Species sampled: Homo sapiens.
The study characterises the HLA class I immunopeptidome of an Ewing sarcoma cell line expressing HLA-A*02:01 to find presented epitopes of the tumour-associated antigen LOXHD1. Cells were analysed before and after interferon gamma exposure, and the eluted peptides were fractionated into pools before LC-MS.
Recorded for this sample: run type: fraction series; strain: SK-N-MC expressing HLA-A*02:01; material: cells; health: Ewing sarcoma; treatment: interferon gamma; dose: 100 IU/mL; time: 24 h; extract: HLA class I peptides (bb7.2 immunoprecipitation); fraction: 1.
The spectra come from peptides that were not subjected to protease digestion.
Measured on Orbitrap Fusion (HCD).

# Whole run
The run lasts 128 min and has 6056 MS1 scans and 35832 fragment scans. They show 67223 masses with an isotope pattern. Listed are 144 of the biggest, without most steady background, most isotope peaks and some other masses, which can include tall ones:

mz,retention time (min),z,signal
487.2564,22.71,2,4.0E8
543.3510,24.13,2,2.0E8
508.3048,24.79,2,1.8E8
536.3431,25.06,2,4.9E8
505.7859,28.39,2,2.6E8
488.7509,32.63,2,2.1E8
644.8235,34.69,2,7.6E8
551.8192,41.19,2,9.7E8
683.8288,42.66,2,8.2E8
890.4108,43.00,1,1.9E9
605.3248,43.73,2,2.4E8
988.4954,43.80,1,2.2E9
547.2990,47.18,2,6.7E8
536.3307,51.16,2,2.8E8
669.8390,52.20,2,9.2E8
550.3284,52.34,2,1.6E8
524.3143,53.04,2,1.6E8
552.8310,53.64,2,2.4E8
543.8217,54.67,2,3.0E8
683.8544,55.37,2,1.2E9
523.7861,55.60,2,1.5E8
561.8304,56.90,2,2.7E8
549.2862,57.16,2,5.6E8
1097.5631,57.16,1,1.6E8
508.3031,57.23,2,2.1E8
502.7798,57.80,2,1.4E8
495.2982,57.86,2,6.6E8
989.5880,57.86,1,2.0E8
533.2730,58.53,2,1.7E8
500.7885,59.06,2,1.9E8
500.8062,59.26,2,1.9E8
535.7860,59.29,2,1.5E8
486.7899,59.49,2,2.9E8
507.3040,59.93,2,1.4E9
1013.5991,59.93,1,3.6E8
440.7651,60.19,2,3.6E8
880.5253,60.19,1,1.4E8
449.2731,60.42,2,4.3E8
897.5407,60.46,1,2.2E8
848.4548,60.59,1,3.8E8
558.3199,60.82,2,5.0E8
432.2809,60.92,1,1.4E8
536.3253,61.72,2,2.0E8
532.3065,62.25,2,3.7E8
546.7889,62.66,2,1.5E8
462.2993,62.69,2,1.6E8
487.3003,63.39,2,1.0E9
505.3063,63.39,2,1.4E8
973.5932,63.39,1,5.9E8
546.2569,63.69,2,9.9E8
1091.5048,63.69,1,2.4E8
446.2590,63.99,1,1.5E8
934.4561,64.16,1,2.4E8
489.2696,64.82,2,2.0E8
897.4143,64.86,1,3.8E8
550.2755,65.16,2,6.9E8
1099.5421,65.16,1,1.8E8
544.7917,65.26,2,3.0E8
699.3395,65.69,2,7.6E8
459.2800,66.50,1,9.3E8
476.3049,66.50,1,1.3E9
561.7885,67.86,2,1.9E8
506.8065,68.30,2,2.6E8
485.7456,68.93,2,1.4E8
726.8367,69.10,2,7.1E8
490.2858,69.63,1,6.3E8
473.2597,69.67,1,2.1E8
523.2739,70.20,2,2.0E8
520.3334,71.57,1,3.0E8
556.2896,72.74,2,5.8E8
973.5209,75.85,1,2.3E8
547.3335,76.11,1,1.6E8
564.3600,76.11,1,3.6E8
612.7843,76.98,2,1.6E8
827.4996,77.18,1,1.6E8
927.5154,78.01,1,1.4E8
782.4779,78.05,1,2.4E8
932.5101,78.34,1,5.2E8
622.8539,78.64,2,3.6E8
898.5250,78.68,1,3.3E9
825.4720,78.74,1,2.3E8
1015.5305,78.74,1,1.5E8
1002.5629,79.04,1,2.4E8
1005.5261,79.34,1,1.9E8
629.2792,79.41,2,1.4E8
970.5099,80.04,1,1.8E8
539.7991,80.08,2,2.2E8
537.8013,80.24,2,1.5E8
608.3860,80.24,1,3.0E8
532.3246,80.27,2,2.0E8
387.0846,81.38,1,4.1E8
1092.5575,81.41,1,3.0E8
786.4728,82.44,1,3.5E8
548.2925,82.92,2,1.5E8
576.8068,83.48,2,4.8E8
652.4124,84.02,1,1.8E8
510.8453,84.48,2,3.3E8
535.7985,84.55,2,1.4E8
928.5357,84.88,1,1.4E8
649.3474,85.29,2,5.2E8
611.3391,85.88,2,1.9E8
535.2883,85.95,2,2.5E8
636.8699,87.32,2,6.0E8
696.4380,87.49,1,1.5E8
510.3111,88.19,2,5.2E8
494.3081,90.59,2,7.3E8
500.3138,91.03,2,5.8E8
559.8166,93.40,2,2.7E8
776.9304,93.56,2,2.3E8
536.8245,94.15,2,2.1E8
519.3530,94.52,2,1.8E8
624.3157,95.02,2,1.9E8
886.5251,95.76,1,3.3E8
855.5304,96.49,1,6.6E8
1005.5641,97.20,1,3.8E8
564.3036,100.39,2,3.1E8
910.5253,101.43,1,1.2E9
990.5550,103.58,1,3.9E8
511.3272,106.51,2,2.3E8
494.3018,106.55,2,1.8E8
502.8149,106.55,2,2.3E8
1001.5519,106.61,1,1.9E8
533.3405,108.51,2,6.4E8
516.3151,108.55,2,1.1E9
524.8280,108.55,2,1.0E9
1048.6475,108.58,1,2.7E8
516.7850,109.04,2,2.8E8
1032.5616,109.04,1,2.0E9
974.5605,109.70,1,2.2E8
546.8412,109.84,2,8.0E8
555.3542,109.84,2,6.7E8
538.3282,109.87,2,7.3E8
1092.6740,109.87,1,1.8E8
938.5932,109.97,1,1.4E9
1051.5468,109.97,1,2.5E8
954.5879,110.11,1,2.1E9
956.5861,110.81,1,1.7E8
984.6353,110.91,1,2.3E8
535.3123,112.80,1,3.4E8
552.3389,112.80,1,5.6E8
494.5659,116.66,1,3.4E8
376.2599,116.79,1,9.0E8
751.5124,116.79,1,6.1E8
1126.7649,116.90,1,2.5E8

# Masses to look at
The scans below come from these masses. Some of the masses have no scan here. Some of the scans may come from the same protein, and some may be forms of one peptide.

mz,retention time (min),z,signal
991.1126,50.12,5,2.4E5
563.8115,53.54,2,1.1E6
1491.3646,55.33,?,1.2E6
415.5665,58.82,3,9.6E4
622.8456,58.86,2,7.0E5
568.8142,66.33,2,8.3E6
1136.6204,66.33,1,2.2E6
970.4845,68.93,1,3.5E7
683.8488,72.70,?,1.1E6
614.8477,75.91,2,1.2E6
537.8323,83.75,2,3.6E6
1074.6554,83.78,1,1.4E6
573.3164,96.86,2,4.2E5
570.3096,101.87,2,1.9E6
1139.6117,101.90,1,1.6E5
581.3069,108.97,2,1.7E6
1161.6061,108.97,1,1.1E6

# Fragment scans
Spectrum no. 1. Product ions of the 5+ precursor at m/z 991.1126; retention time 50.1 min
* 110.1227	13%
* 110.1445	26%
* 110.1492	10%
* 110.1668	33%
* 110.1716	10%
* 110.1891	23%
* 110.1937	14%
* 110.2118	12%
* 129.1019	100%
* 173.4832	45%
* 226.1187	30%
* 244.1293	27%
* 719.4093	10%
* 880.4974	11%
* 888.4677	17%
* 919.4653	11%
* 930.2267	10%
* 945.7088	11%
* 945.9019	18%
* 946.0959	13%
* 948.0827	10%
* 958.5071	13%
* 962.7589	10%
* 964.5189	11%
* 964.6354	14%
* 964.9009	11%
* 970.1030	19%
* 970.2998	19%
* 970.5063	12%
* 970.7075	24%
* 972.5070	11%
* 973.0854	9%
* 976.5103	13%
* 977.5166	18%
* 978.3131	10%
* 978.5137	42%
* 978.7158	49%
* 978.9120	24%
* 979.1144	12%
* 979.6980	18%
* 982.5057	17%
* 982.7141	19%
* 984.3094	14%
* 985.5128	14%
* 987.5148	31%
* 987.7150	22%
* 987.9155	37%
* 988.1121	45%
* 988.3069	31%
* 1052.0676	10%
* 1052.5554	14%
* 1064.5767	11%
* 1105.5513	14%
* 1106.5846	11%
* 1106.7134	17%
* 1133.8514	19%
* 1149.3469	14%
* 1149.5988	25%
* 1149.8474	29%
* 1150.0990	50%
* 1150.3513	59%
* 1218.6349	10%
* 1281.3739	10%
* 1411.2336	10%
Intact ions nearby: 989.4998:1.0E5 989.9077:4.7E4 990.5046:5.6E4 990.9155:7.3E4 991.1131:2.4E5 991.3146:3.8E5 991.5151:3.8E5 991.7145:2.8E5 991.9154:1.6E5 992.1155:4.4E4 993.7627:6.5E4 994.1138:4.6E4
Marked peaks: no assignments
Likeliest peptide: unassigned

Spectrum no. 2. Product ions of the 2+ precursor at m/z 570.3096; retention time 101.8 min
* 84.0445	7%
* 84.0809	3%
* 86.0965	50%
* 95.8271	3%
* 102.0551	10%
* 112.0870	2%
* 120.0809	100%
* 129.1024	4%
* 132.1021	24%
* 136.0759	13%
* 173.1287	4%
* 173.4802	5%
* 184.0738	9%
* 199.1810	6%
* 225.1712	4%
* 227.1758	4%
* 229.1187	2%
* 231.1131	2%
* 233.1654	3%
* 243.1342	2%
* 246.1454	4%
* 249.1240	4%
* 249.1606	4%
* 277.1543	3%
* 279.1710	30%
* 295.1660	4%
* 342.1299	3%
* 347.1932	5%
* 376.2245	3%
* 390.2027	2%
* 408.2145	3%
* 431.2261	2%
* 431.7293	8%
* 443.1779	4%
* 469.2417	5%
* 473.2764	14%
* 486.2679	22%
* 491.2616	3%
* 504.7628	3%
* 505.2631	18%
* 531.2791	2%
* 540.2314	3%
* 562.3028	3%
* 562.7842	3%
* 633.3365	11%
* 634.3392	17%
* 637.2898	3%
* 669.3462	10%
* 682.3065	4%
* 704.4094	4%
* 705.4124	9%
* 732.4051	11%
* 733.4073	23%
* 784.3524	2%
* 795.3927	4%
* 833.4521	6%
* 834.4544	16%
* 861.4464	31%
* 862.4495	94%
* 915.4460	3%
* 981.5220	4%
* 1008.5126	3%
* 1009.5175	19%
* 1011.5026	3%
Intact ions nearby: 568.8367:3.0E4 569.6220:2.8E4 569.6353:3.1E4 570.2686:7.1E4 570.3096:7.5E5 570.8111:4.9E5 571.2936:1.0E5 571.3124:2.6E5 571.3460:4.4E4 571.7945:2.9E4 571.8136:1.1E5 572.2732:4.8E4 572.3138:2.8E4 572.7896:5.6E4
Marked peaks: imm F = 120.08, imm L/I = 86.10, b(7) = 861.45, y(2) = 279.17, y(1) = 132.10, b(4) = 486.27, b(6) = 732.41, b(5) = 633.34, imm E = 102.06, imm E-H2O = 84.04, a(7) = 833.45, b(4)-NH3 = 469.24, a(6) = 704.41, b(8)++ = 504.76, y(3) = 408.21, b(8) = 1008.51, int(VE) = 229.12, y(3)-H2O = 390.20, imm R-NH3 = 112.09, b(7)++ = 431.23
Likeliest peptide: RLTDFVEFL
Posterior probability: 98%

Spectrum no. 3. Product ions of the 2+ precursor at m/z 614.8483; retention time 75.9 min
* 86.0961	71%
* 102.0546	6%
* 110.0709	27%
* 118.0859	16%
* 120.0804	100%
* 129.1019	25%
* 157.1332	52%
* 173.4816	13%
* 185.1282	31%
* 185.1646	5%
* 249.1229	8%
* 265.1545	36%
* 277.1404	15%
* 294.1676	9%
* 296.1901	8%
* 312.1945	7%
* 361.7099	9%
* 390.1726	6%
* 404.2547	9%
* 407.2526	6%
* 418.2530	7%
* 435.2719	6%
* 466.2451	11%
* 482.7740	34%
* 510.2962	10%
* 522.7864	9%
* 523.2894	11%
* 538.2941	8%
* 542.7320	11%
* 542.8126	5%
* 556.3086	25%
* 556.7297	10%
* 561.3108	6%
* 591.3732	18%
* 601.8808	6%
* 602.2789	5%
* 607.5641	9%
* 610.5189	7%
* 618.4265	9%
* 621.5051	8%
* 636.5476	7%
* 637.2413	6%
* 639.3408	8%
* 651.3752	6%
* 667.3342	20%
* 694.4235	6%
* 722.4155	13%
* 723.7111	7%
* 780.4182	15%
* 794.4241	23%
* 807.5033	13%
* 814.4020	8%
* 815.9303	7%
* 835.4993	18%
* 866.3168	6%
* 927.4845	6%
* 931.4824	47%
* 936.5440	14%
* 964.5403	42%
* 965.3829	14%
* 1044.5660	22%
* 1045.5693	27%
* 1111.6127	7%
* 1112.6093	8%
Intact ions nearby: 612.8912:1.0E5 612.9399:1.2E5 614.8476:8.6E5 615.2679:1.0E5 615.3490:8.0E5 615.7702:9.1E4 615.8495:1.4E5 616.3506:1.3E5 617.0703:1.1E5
Marked peaks: imm F = 120.08, imm L/I = 86.10, a(2) = 157.13, y(7) = 931.48, b(8) = 964.54, y(2) = 265.15, b(8)++ = 482.77, b(2) = 185.13, imm H = 110.07, y(8) M+1 = 1045.57, b(9)++ = 556.31, y(6) = 794.42, y(8) = 1044.57, b(7) = 835.50, b(5) = 591.37, y(1) = 118.09, a(8) = 936.54, b(6) = 722.42, a(7) = 807.50, y(7)++ = 466.25, y(8)++ M+1 = 523.29, int(HR) = 294.17, b(6)++ = 361.71, y(8)++ = 522.79, int(IHRM) = 538.29, b(5)++ = 296.19, b(9) M+1 = 1112.61, b(7)++ = 418.25, b(9) = 1111.61, imm E = 102.05, int(IHR) = 407.25, b(4) = 435.27, a(6) = 694.42
Likeliest peptide: ALIHRMIEFV
Posterior probability: 99%

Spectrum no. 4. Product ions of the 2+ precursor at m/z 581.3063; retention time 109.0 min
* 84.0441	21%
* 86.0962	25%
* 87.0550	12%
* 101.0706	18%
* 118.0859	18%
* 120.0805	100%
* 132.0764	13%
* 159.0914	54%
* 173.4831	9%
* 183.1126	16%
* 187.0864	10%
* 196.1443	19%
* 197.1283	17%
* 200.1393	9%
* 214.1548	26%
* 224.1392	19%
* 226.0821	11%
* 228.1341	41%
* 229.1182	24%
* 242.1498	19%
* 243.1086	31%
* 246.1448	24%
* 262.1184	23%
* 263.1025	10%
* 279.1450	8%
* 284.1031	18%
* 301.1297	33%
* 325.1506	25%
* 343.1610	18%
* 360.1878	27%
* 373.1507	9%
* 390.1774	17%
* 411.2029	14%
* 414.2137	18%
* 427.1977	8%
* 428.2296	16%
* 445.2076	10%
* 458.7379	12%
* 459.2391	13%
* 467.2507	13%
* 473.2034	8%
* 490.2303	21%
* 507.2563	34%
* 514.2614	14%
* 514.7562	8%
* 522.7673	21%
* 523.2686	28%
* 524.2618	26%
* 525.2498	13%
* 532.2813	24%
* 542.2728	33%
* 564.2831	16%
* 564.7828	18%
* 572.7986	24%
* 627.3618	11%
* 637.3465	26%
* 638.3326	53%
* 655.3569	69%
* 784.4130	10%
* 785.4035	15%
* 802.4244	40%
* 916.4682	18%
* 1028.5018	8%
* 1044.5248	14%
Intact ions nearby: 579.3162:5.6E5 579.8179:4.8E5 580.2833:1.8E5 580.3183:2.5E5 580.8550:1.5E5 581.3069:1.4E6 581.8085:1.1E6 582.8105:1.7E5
Marked peaks: imm F = 120.08, b(5) = 655.36, imm W = 159.09, b(5)-NH3 = 638.33, y(2)-H2O = 228.13, b(6) = 802.42, y(4) = 507.26, int(WN) = 301.13, b(4) = 542.27, int(NQ) = 243.11, y(3) = 360.19, b(5)-H2O = 637.35, b(4)-H2O = 524.26, a(2) = 214.15, imm L/I = 86.10, y(2) = 246.14, y(2)-NH3 = 229.12, p-NH3++ = 572.80, int(FN) = 262.12, imm Q-NH3 = 84.04, y(4)-NH3 = 490.23, b(2) = 242.15, b(2)-H2O = 224.14, y(1) = 118.09, b(7) = 916.47, a(1) = 101.07, int(LWN) = 414.21, y(3)-NH3 = 343.16, int(FNQ) = 390.18, b(3) = 428.23, b(6)-NH3 = 785.40, b(3)-NH3 = 411.20, b(8) = 1044.52, b(4)-NH3 = 525.25, imm N = 87.06, a(5) = 627.36, b(6)-H2O = 784.41
Likeliest peptide: QLWNIFNQV
Posterior probability: 99%

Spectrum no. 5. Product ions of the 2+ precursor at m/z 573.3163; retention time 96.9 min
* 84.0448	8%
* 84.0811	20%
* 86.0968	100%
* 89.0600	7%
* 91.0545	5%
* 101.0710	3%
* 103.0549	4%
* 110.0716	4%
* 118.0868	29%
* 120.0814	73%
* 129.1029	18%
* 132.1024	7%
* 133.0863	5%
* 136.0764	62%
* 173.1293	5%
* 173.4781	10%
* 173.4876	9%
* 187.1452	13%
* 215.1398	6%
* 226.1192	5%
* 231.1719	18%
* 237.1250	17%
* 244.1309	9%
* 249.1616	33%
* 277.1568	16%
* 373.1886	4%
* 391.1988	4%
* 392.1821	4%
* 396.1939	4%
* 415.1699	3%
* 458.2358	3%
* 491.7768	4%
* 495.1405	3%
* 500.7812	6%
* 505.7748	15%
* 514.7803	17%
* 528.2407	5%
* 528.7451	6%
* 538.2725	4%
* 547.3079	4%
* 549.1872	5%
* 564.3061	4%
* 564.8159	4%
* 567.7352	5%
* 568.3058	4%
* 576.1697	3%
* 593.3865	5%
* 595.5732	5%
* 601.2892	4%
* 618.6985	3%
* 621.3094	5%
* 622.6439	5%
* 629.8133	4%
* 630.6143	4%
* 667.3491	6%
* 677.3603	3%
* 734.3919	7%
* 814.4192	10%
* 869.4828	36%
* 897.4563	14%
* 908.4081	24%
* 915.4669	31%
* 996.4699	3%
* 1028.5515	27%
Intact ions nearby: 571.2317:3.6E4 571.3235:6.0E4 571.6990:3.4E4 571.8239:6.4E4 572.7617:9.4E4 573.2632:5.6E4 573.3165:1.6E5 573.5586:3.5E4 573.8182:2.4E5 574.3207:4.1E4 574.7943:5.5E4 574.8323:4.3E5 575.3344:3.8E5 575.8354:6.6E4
Marked peaks: imm L/I = 86.10, imm F = 120.08, imm Y = 136.08, y(7) = 869.48, a(2) = 249.16, b(7) = 915.47, y(1) = 118.09, b(8) = 1028.55, imm K-NH3 = 84.08, y(2) = 231.17, b(8)++ = 514.78, b(2) = 277.16, b(8)-H2O++ = 505.77, b(7)-H2O = 897.46, int(TL-CO) = 187.15, b(6) = 814.42, int(DK) = 244.13, int(TL) = 215.14, b(5) = 667.35, b(3) = 392.18, int(DKF) = 391.20, int(FFT) = 396.19, int(DKFF) = 538.27, b(7)++ = 458.24
Likeliest peptide: YLDKFFTLV
Posterior probability: 99%

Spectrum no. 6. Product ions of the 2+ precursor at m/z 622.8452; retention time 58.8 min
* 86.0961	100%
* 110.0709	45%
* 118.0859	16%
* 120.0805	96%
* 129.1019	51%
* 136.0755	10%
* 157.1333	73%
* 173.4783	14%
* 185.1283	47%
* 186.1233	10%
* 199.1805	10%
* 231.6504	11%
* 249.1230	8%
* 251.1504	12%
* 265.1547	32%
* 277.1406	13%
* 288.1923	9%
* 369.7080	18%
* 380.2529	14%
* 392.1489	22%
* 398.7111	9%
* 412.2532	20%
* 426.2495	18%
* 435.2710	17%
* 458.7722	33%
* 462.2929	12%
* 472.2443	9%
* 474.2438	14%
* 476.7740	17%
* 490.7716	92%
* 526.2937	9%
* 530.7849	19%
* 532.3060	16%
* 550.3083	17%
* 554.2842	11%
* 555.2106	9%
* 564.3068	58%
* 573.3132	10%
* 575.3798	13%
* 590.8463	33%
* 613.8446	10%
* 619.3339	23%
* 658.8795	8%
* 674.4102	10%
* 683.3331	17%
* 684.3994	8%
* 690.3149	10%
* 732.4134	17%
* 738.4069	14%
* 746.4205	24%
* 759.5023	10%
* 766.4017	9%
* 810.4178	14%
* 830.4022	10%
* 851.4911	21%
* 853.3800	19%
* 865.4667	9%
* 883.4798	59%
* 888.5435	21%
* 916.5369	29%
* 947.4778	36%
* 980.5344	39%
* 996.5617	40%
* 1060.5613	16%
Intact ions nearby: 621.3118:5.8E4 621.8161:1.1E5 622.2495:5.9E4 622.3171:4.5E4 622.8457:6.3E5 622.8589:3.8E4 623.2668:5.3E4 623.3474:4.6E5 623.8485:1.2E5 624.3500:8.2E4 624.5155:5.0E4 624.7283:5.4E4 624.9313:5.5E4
Relative to scan 3, this peptide measures about 15.99 Da heavier. The peaks in common include scan 3's b(2), b(4), y(1) and y(2). Moved by the same mass, divided by the ion's charge: scan 3's b(6) to 738.41, b(6)++ to 369.71, b(7) to 851.49, b(7)++ to 426.25, b(8) to 980.53.
Marked peaks: imm L/I = 86.10, imm F = 120.08, b(8)++ = 490.77, a(2) = 157.13, y(7)-CH4SO = 883.48, b(9)++ = 564.31, b(2) = 185.13, imm H = 110.07, y(8)-CH4SO = 996.56, b(8) = 980.53, y(7) = 947.48, p-CH4SO++ = 590.85, y(2) = 265.15, b(8)-CH4SO = 916.54, y(6)-CH4SO = 746.42, b(7) = 851.49, y(8)++ = 530.78, b(6)++ = 369.71, b(7)++ = 426.25, b(4) = 435.27, y(8) = 1060.56, y(1) = 118.09, b(6) = 738.41, y(6) = 810.42, y(7)++ = 474.24, int(IH) = 251.15, int(IHRM[Oxidation]) = 554.28, b(6)-CH4SO = 674.41, p-H2O++ = 613.84
Likeliest peptide: ALIHRM[Oxidation]IEFV
Posterior probability: 99%

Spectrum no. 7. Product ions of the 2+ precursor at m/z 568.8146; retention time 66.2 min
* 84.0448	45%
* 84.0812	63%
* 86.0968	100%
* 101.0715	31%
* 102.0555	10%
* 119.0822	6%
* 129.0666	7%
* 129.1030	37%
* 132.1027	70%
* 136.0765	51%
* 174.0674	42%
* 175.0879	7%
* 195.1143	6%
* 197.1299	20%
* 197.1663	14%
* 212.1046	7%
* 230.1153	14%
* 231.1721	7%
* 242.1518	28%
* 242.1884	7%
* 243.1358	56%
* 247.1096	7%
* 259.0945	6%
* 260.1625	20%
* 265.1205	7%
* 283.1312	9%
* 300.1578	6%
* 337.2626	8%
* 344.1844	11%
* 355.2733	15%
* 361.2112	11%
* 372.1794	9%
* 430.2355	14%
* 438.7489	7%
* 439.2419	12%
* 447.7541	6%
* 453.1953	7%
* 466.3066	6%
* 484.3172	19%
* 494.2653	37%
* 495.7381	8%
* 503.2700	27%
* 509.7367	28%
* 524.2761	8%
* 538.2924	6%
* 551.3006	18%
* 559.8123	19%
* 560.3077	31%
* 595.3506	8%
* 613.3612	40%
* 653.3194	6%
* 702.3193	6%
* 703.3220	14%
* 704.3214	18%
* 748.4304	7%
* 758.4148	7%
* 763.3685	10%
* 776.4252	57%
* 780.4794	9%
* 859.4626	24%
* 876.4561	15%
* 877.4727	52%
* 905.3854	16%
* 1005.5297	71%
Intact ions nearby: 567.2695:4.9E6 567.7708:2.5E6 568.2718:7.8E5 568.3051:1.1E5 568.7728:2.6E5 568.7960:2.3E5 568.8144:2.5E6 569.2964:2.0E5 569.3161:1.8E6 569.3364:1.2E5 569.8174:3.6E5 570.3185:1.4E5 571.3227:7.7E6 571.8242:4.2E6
Marked peaks: imm L/I = 86.10, b(8) = 1005.53, y(1) = 132.10, imm K-NH3 = 84.08, b(6) = 776.43, y(2)-NH3 = 243.14, b(7) = 877.47, imm Y = 136.08, imm E-H2O = 84.04, b(5) = 613.36, b(8)-H2O++ = 494.27, imm Q = 101.07, p-NH3++ = 560.31, y(2)-H2O = 242.15, b(8)++ = 503.27, b(7)-H2O = 859.46, y(2) = 260.16, p-H2O++ = 559.81, b(4) = 484.32, b(3) = 355.27, int(TQ) = 230.12, b(7)-H2O++ = 430.24, b(7)++ = 439.24, y(3) = 361.21, y(3)-NH3 = 344.18, imm E = 102.06, int(LEE) = 372.18, b(5)-H2O = 595.35, y(4) = 524.28, b(3)-H2O = 337.26, a(6) = 748.43, b(2) = 242.19, int(YT) = 265.12, int(TQ-H2O) = 212.10, b(6)-H2O = 758.41, int(YT-H2O) = 247.11, int(EE) = 259.09, b(4)-H2O = 466.31, y(5) = 653.32
Likeliest peptide: KLLEEYTQL
Posterior probability: 99%

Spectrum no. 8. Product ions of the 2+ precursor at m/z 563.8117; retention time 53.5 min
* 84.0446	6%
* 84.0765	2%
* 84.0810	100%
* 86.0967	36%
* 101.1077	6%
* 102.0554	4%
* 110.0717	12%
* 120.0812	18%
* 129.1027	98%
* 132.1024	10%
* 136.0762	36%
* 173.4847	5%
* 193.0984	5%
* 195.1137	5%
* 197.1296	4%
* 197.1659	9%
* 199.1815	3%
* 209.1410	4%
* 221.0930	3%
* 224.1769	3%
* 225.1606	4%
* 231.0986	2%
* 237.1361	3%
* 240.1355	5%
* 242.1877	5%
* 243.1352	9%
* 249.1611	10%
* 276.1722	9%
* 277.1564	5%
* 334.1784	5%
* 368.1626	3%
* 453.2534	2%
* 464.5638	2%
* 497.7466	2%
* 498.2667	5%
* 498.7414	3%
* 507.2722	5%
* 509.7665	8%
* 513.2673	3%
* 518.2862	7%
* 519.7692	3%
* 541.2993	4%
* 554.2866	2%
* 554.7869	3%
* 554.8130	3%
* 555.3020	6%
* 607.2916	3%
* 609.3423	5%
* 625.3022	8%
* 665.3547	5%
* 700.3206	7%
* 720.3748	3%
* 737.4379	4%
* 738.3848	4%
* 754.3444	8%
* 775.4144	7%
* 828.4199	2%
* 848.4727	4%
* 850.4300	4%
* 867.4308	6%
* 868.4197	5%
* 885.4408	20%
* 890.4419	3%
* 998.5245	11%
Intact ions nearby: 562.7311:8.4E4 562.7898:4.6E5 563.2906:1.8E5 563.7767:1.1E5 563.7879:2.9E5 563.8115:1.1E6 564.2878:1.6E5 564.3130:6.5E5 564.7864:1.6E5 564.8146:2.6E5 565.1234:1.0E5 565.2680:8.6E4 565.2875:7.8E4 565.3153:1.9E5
Marked peaks: imm K-NH3 = 84.08, imm Y = 136.08, imm L/I = 86.10, y(7) = 885.44, imm F = 120.08, y(8) = 998.52, y(1) = 132.10, y(2)-H2O = 243.14, y(4) = 518.29, imm E-H2O = 84.04, y(7)-H2O = 867.43, a(1) = 101.11, p-NH3++ = 555.30, b(8)++ = 498.27, y(7)-NH3 = 868.42, y(5) = 665.35, b(2) = 242.19, int(LGY) = 334.18, b(5) = 609.34, b(6) = 737.44, imm E = 102.06, b(7)-H2O = 848.47, b(2)-NH3 = 225.16, b(2)-H2O = 224.18, p-H2O++ = 554.81, int(GYF) = 368.16, y(6) = 828.42
Likeliest peptide: KLGYFKEEL
Posterior probability: 99%

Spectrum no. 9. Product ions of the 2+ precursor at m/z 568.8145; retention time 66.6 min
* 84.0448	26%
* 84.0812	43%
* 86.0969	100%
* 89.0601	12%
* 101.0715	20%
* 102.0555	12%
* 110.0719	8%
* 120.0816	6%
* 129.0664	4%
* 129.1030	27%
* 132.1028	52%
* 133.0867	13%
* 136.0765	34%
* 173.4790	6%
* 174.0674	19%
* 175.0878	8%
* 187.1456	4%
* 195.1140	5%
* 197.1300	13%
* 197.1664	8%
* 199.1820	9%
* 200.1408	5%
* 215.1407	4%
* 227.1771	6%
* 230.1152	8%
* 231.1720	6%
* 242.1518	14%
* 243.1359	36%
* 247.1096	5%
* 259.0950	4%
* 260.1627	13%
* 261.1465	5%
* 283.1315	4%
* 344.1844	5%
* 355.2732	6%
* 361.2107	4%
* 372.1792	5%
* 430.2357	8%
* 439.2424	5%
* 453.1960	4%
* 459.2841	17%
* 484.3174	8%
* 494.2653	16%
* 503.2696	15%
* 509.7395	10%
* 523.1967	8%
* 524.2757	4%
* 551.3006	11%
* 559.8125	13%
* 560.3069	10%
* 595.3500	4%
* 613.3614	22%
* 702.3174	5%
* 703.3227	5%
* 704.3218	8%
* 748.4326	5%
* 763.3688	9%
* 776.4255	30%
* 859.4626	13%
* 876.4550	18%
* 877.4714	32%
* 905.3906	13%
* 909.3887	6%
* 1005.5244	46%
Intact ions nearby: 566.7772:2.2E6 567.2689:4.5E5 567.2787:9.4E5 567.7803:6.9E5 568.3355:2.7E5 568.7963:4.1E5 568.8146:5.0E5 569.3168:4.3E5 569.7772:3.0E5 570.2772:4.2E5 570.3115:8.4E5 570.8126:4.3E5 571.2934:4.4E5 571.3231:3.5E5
The same precursor as scan 7 and at about the same time. Shared peaks include that scan's b(7), b(7)++, b(8), b(8)++, y(1), y(2), y(3) and y(4).
Marked peaks: imm L/I = 86.10, y(1) = 132.10, b(8) = 1005.52, imm K-NH3 = 84.08, y(2)-NH3 = 243.14, imm Y = 136.08, b(7) = 877.47, b(6) = 776.43, imm E-H2O = 84.04, b(5) = 613.36, imm Q = 101.07, b(8)-H2O++ = 494.27, b(8)++ = 503.27, y(2)-H2O = 242.15, p-H2O++ = 559.81, b(7)-H2O = 859.46, y(2) = 260.16, imm E = 102.06, p-NH3++ = 560.31, int(LL-CO) = 199.18, b(4) = 484.32, b(7)-H2O++ = 430.24, int(TQ) = 230.12, b(3) = 355.27, int(LL) = 227.18, b(7)++ = 439.24, a(6) = 748.43, y(3)-NH3 = 344.18, int(LEE) = 372.18, y(4) = 524.28, b(5)-H2O = 595.35, y(3) = 361.21, int(EE) = 259.10
Likeliest peptide: KLLEEYTQL
Posterior probability: 98%

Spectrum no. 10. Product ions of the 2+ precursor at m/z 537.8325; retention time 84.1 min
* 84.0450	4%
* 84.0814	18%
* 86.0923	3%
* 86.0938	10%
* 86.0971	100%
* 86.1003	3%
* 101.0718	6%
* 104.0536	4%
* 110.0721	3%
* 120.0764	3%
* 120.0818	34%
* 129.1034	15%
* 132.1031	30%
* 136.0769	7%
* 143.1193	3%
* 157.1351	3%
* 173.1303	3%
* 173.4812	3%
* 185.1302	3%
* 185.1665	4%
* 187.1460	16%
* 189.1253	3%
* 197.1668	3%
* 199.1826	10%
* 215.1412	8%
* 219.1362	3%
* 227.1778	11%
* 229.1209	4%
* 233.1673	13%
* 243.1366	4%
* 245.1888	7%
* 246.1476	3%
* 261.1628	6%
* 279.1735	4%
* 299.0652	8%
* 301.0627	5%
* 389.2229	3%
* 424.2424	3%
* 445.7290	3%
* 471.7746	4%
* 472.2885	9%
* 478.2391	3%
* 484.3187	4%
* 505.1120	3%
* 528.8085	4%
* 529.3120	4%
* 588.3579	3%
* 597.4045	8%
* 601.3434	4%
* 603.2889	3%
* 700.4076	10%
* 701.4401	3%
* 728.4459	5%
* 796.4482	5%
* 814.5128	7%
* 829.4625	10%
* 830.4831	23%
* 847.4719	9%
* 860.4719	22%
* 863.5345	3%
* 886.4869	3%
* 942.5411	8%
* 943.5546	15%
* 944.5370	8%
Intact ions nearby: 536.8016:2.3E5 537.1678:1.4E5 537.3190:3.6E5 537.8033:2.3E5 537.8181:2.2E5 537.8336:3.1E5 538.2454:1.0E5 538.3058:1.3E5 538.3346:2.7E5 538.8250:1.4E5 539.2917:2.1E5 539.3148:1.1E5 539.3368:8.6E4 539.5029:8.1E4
Marked peaks: imm L/I = 86.10, imm F = 120.08, y(1) = 132.10, b(7) = 830.48, imm K-NH3 = 84.08, a(2) = 233.17, y(2)-H2O = 227.18, b(8)++ = 472.29, int(LE-CO) = 215.14, y(2) = 245.19, y(7) = 814.51, imm Q = 101.07, b(2) = 261.16, imm E-H2O = 84.05, int(LE) = 243.14, b(6) = 701.44, b(3) = 389.22, int(AL-CO) = 157.14, b(5) = 588.36, int(AL) = 185.13
Likeliest peptide: FLQKALEIL
Posterior probability: 99%

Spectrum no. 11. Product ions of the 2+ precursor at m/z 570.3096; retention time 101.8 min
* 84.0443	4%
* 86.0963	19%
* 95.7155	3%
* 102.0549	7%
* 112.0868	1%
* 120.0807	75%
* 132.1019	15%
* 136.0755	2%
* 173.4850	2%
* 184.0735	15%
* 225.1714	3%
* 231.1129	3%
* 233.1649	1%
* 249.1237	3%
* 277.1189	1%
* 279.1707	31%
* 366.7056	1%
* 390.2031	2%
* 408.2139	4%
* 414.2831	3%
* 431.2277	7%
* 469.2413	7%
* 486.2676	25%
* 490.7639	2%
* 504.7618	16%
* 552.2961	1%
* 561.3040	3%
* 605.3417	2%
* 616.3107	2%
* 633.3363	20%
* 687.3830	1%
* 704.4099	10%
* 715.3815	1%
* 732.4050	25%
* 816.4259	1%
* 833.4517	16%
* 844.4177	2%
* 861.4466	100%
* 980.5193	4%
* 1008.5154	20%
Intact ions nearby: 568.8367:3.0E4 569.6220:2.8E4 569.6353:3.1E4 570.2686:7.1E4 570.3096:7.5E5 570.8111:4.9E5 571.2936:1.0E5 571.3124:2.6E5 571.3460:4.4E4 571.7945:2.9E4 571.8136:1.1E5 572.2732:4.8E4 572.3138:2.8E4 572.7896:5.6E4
Same precursor as scan 2 and at about the same time. The peaks in common include scan 2's b(6), b(7), b(7)++, b(8), b(8)++, y(1), y(2) and y(3).
Marked peaks: b(7) = 861.45, imm F = 120.08, y(2) = 279.17, b(6) = 732.41, b(4) = 486.27, b(5) = 633.34, b(8) = 1008.52, imm L/I = 86.10, b(8)++ = 504.76, a(7) = 833.45, y(1) = 132.10, a(6) = 704.41, b(7)++ = 431.23, b(4)-NH3 = 469.24, imm E = 102.05, y(3) = 408.21, imm E-H2O = 84.04, a(8) = 980.52, p-H2O++ = 561.30, int(EF-CO) = 249.12, y(3)-H2O = 390.20, b(5)-NH3 = 616.31, a(5) = 605.34, b(7)-NH3 = 844.42, int(EF) = 277.12, b(6)++ = 366.71, b(6)-NH3 = 715.38, imm R-NH3 = 112.09
Likeliest peptide: RLTDFVEFL
Posterior probability: 99%

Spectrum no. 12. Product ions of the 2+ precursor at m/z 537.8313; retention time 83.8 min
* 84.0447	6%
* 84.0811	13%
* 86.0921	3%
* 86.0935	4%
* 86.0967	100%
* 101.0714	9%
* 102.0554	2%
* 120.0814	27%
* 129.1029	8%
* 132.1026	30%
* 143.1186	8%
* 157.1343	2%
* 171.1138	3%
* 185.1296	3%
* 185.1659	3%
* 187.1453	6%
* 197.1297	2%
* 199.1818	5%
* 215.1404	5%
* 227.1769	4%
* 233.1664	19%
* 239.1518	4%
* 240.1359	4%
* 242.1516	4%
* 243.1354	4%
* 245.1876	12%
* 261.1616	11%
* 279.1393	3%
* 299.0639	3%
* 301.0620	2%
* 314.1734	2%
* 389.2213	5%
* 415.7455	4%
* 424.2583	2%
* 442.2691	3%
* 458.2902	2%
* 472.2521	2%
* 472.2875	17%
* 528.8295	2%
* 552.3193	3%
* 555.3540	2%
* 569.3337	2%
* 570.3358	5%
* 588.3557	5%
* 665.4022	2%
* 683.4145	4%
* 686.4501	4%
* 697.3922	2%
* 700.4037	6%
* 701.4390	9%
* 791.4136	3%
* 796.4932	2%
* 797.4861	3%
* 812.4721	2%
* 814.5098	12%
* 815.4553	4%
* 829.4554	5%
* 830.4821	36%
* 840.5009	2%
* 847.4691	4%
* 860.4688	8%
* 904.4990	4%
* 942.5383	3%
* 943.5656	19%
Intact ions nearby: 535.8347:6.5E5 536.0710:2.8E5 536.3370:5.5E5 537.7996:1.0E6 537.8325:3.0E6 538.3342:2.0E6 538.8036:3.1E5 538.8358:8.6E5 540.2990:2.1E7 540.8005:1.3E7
Same precursor as scan 10 and at about the same time. The peaks in common include that scan's b(3), b(5), b(6), b(7), b(8)++, y(1), y(2) and y(7).
Marked peaks: imm L/I = 86.10, b(7) = 830.48, y(1) = 132.10, imm F = 120.08, b(8) = 943.57, a(2) = 233.17, b(8)++ = 472.29, imm K-NH3 = 84.08, y(7) = 814.51, y(2) = 245.19, b(2) = 261.16, imm Q = 101.07, b(6) = 701.44, imm E-H2O = 84.04, int(LE-CO) = 215.14, b(5) = 588.36, b(3) = 389.22, int(LE) = 243.14, b(7)++ = 415.75, y(6) = 686.45, int(LQ) = 242.15, y(2)-H2O = 227.18, y(7)-NH3 = 797.49, int(AL) = 185.13, int(KALE) = 442.27, p-H2O++ = 528.83, int(AL-CO) = 157.13, y(7)-H2O = 796.49, b(7)-H2O = 812.47, imm E = 102.06, int(ALE) = 314.17
Likeliest peptide: FLQKALEIL
Posterior probability: 99%

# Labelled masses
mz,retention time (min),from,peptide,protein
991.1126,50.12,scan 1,unlabelled,-
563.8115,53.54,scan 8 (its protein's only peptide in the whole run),KLGYFKEEL,RAB3IP (rests on one peptide)
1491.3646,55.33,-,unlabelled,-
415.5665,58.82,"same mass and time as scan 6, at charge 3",ALIHRM[Oxidation]IEFV,U2SURP
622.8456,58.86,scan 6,ALIHRM[Oxidation]IEFV,U2SURP
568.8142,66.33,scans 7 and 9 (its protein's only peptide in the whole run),KLLEEYTQL,NIT1 (rests on one peptide)
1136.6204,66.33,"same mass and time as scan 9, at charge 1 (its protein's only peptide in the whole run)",KLLEEYTQL,NIT1 (rests on one peptide)
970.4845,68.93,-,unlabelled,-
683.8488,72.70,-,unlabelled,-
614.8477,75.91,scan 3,ALIHRMIEFV,U2SURP
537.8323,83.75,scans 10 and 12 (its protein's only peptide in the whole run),FLQKALEIL,FAM50A (rests on one peptide)
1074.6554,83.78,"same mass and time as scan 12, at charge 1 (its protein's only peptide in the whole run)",FLQKALEIL,FAM50A (rests on one peptide)
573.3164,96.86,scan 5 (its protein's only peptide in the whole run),YLDKFFTLV,DOCK6 (rests on one peptide)
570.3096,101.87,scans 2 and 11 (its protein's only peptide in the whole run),RLTDFVEFL,GCFC2 (rests on one peptide)
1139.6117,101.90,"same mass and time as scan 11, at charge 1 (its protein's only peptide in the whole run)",RLTDFVEFL,GCFC2 (rests on one peptide)
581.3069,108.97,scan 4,QLWNIFNQV,GTF3C3
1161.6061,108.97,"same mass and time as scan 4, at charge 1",QLWNIFNQV,GTF3C3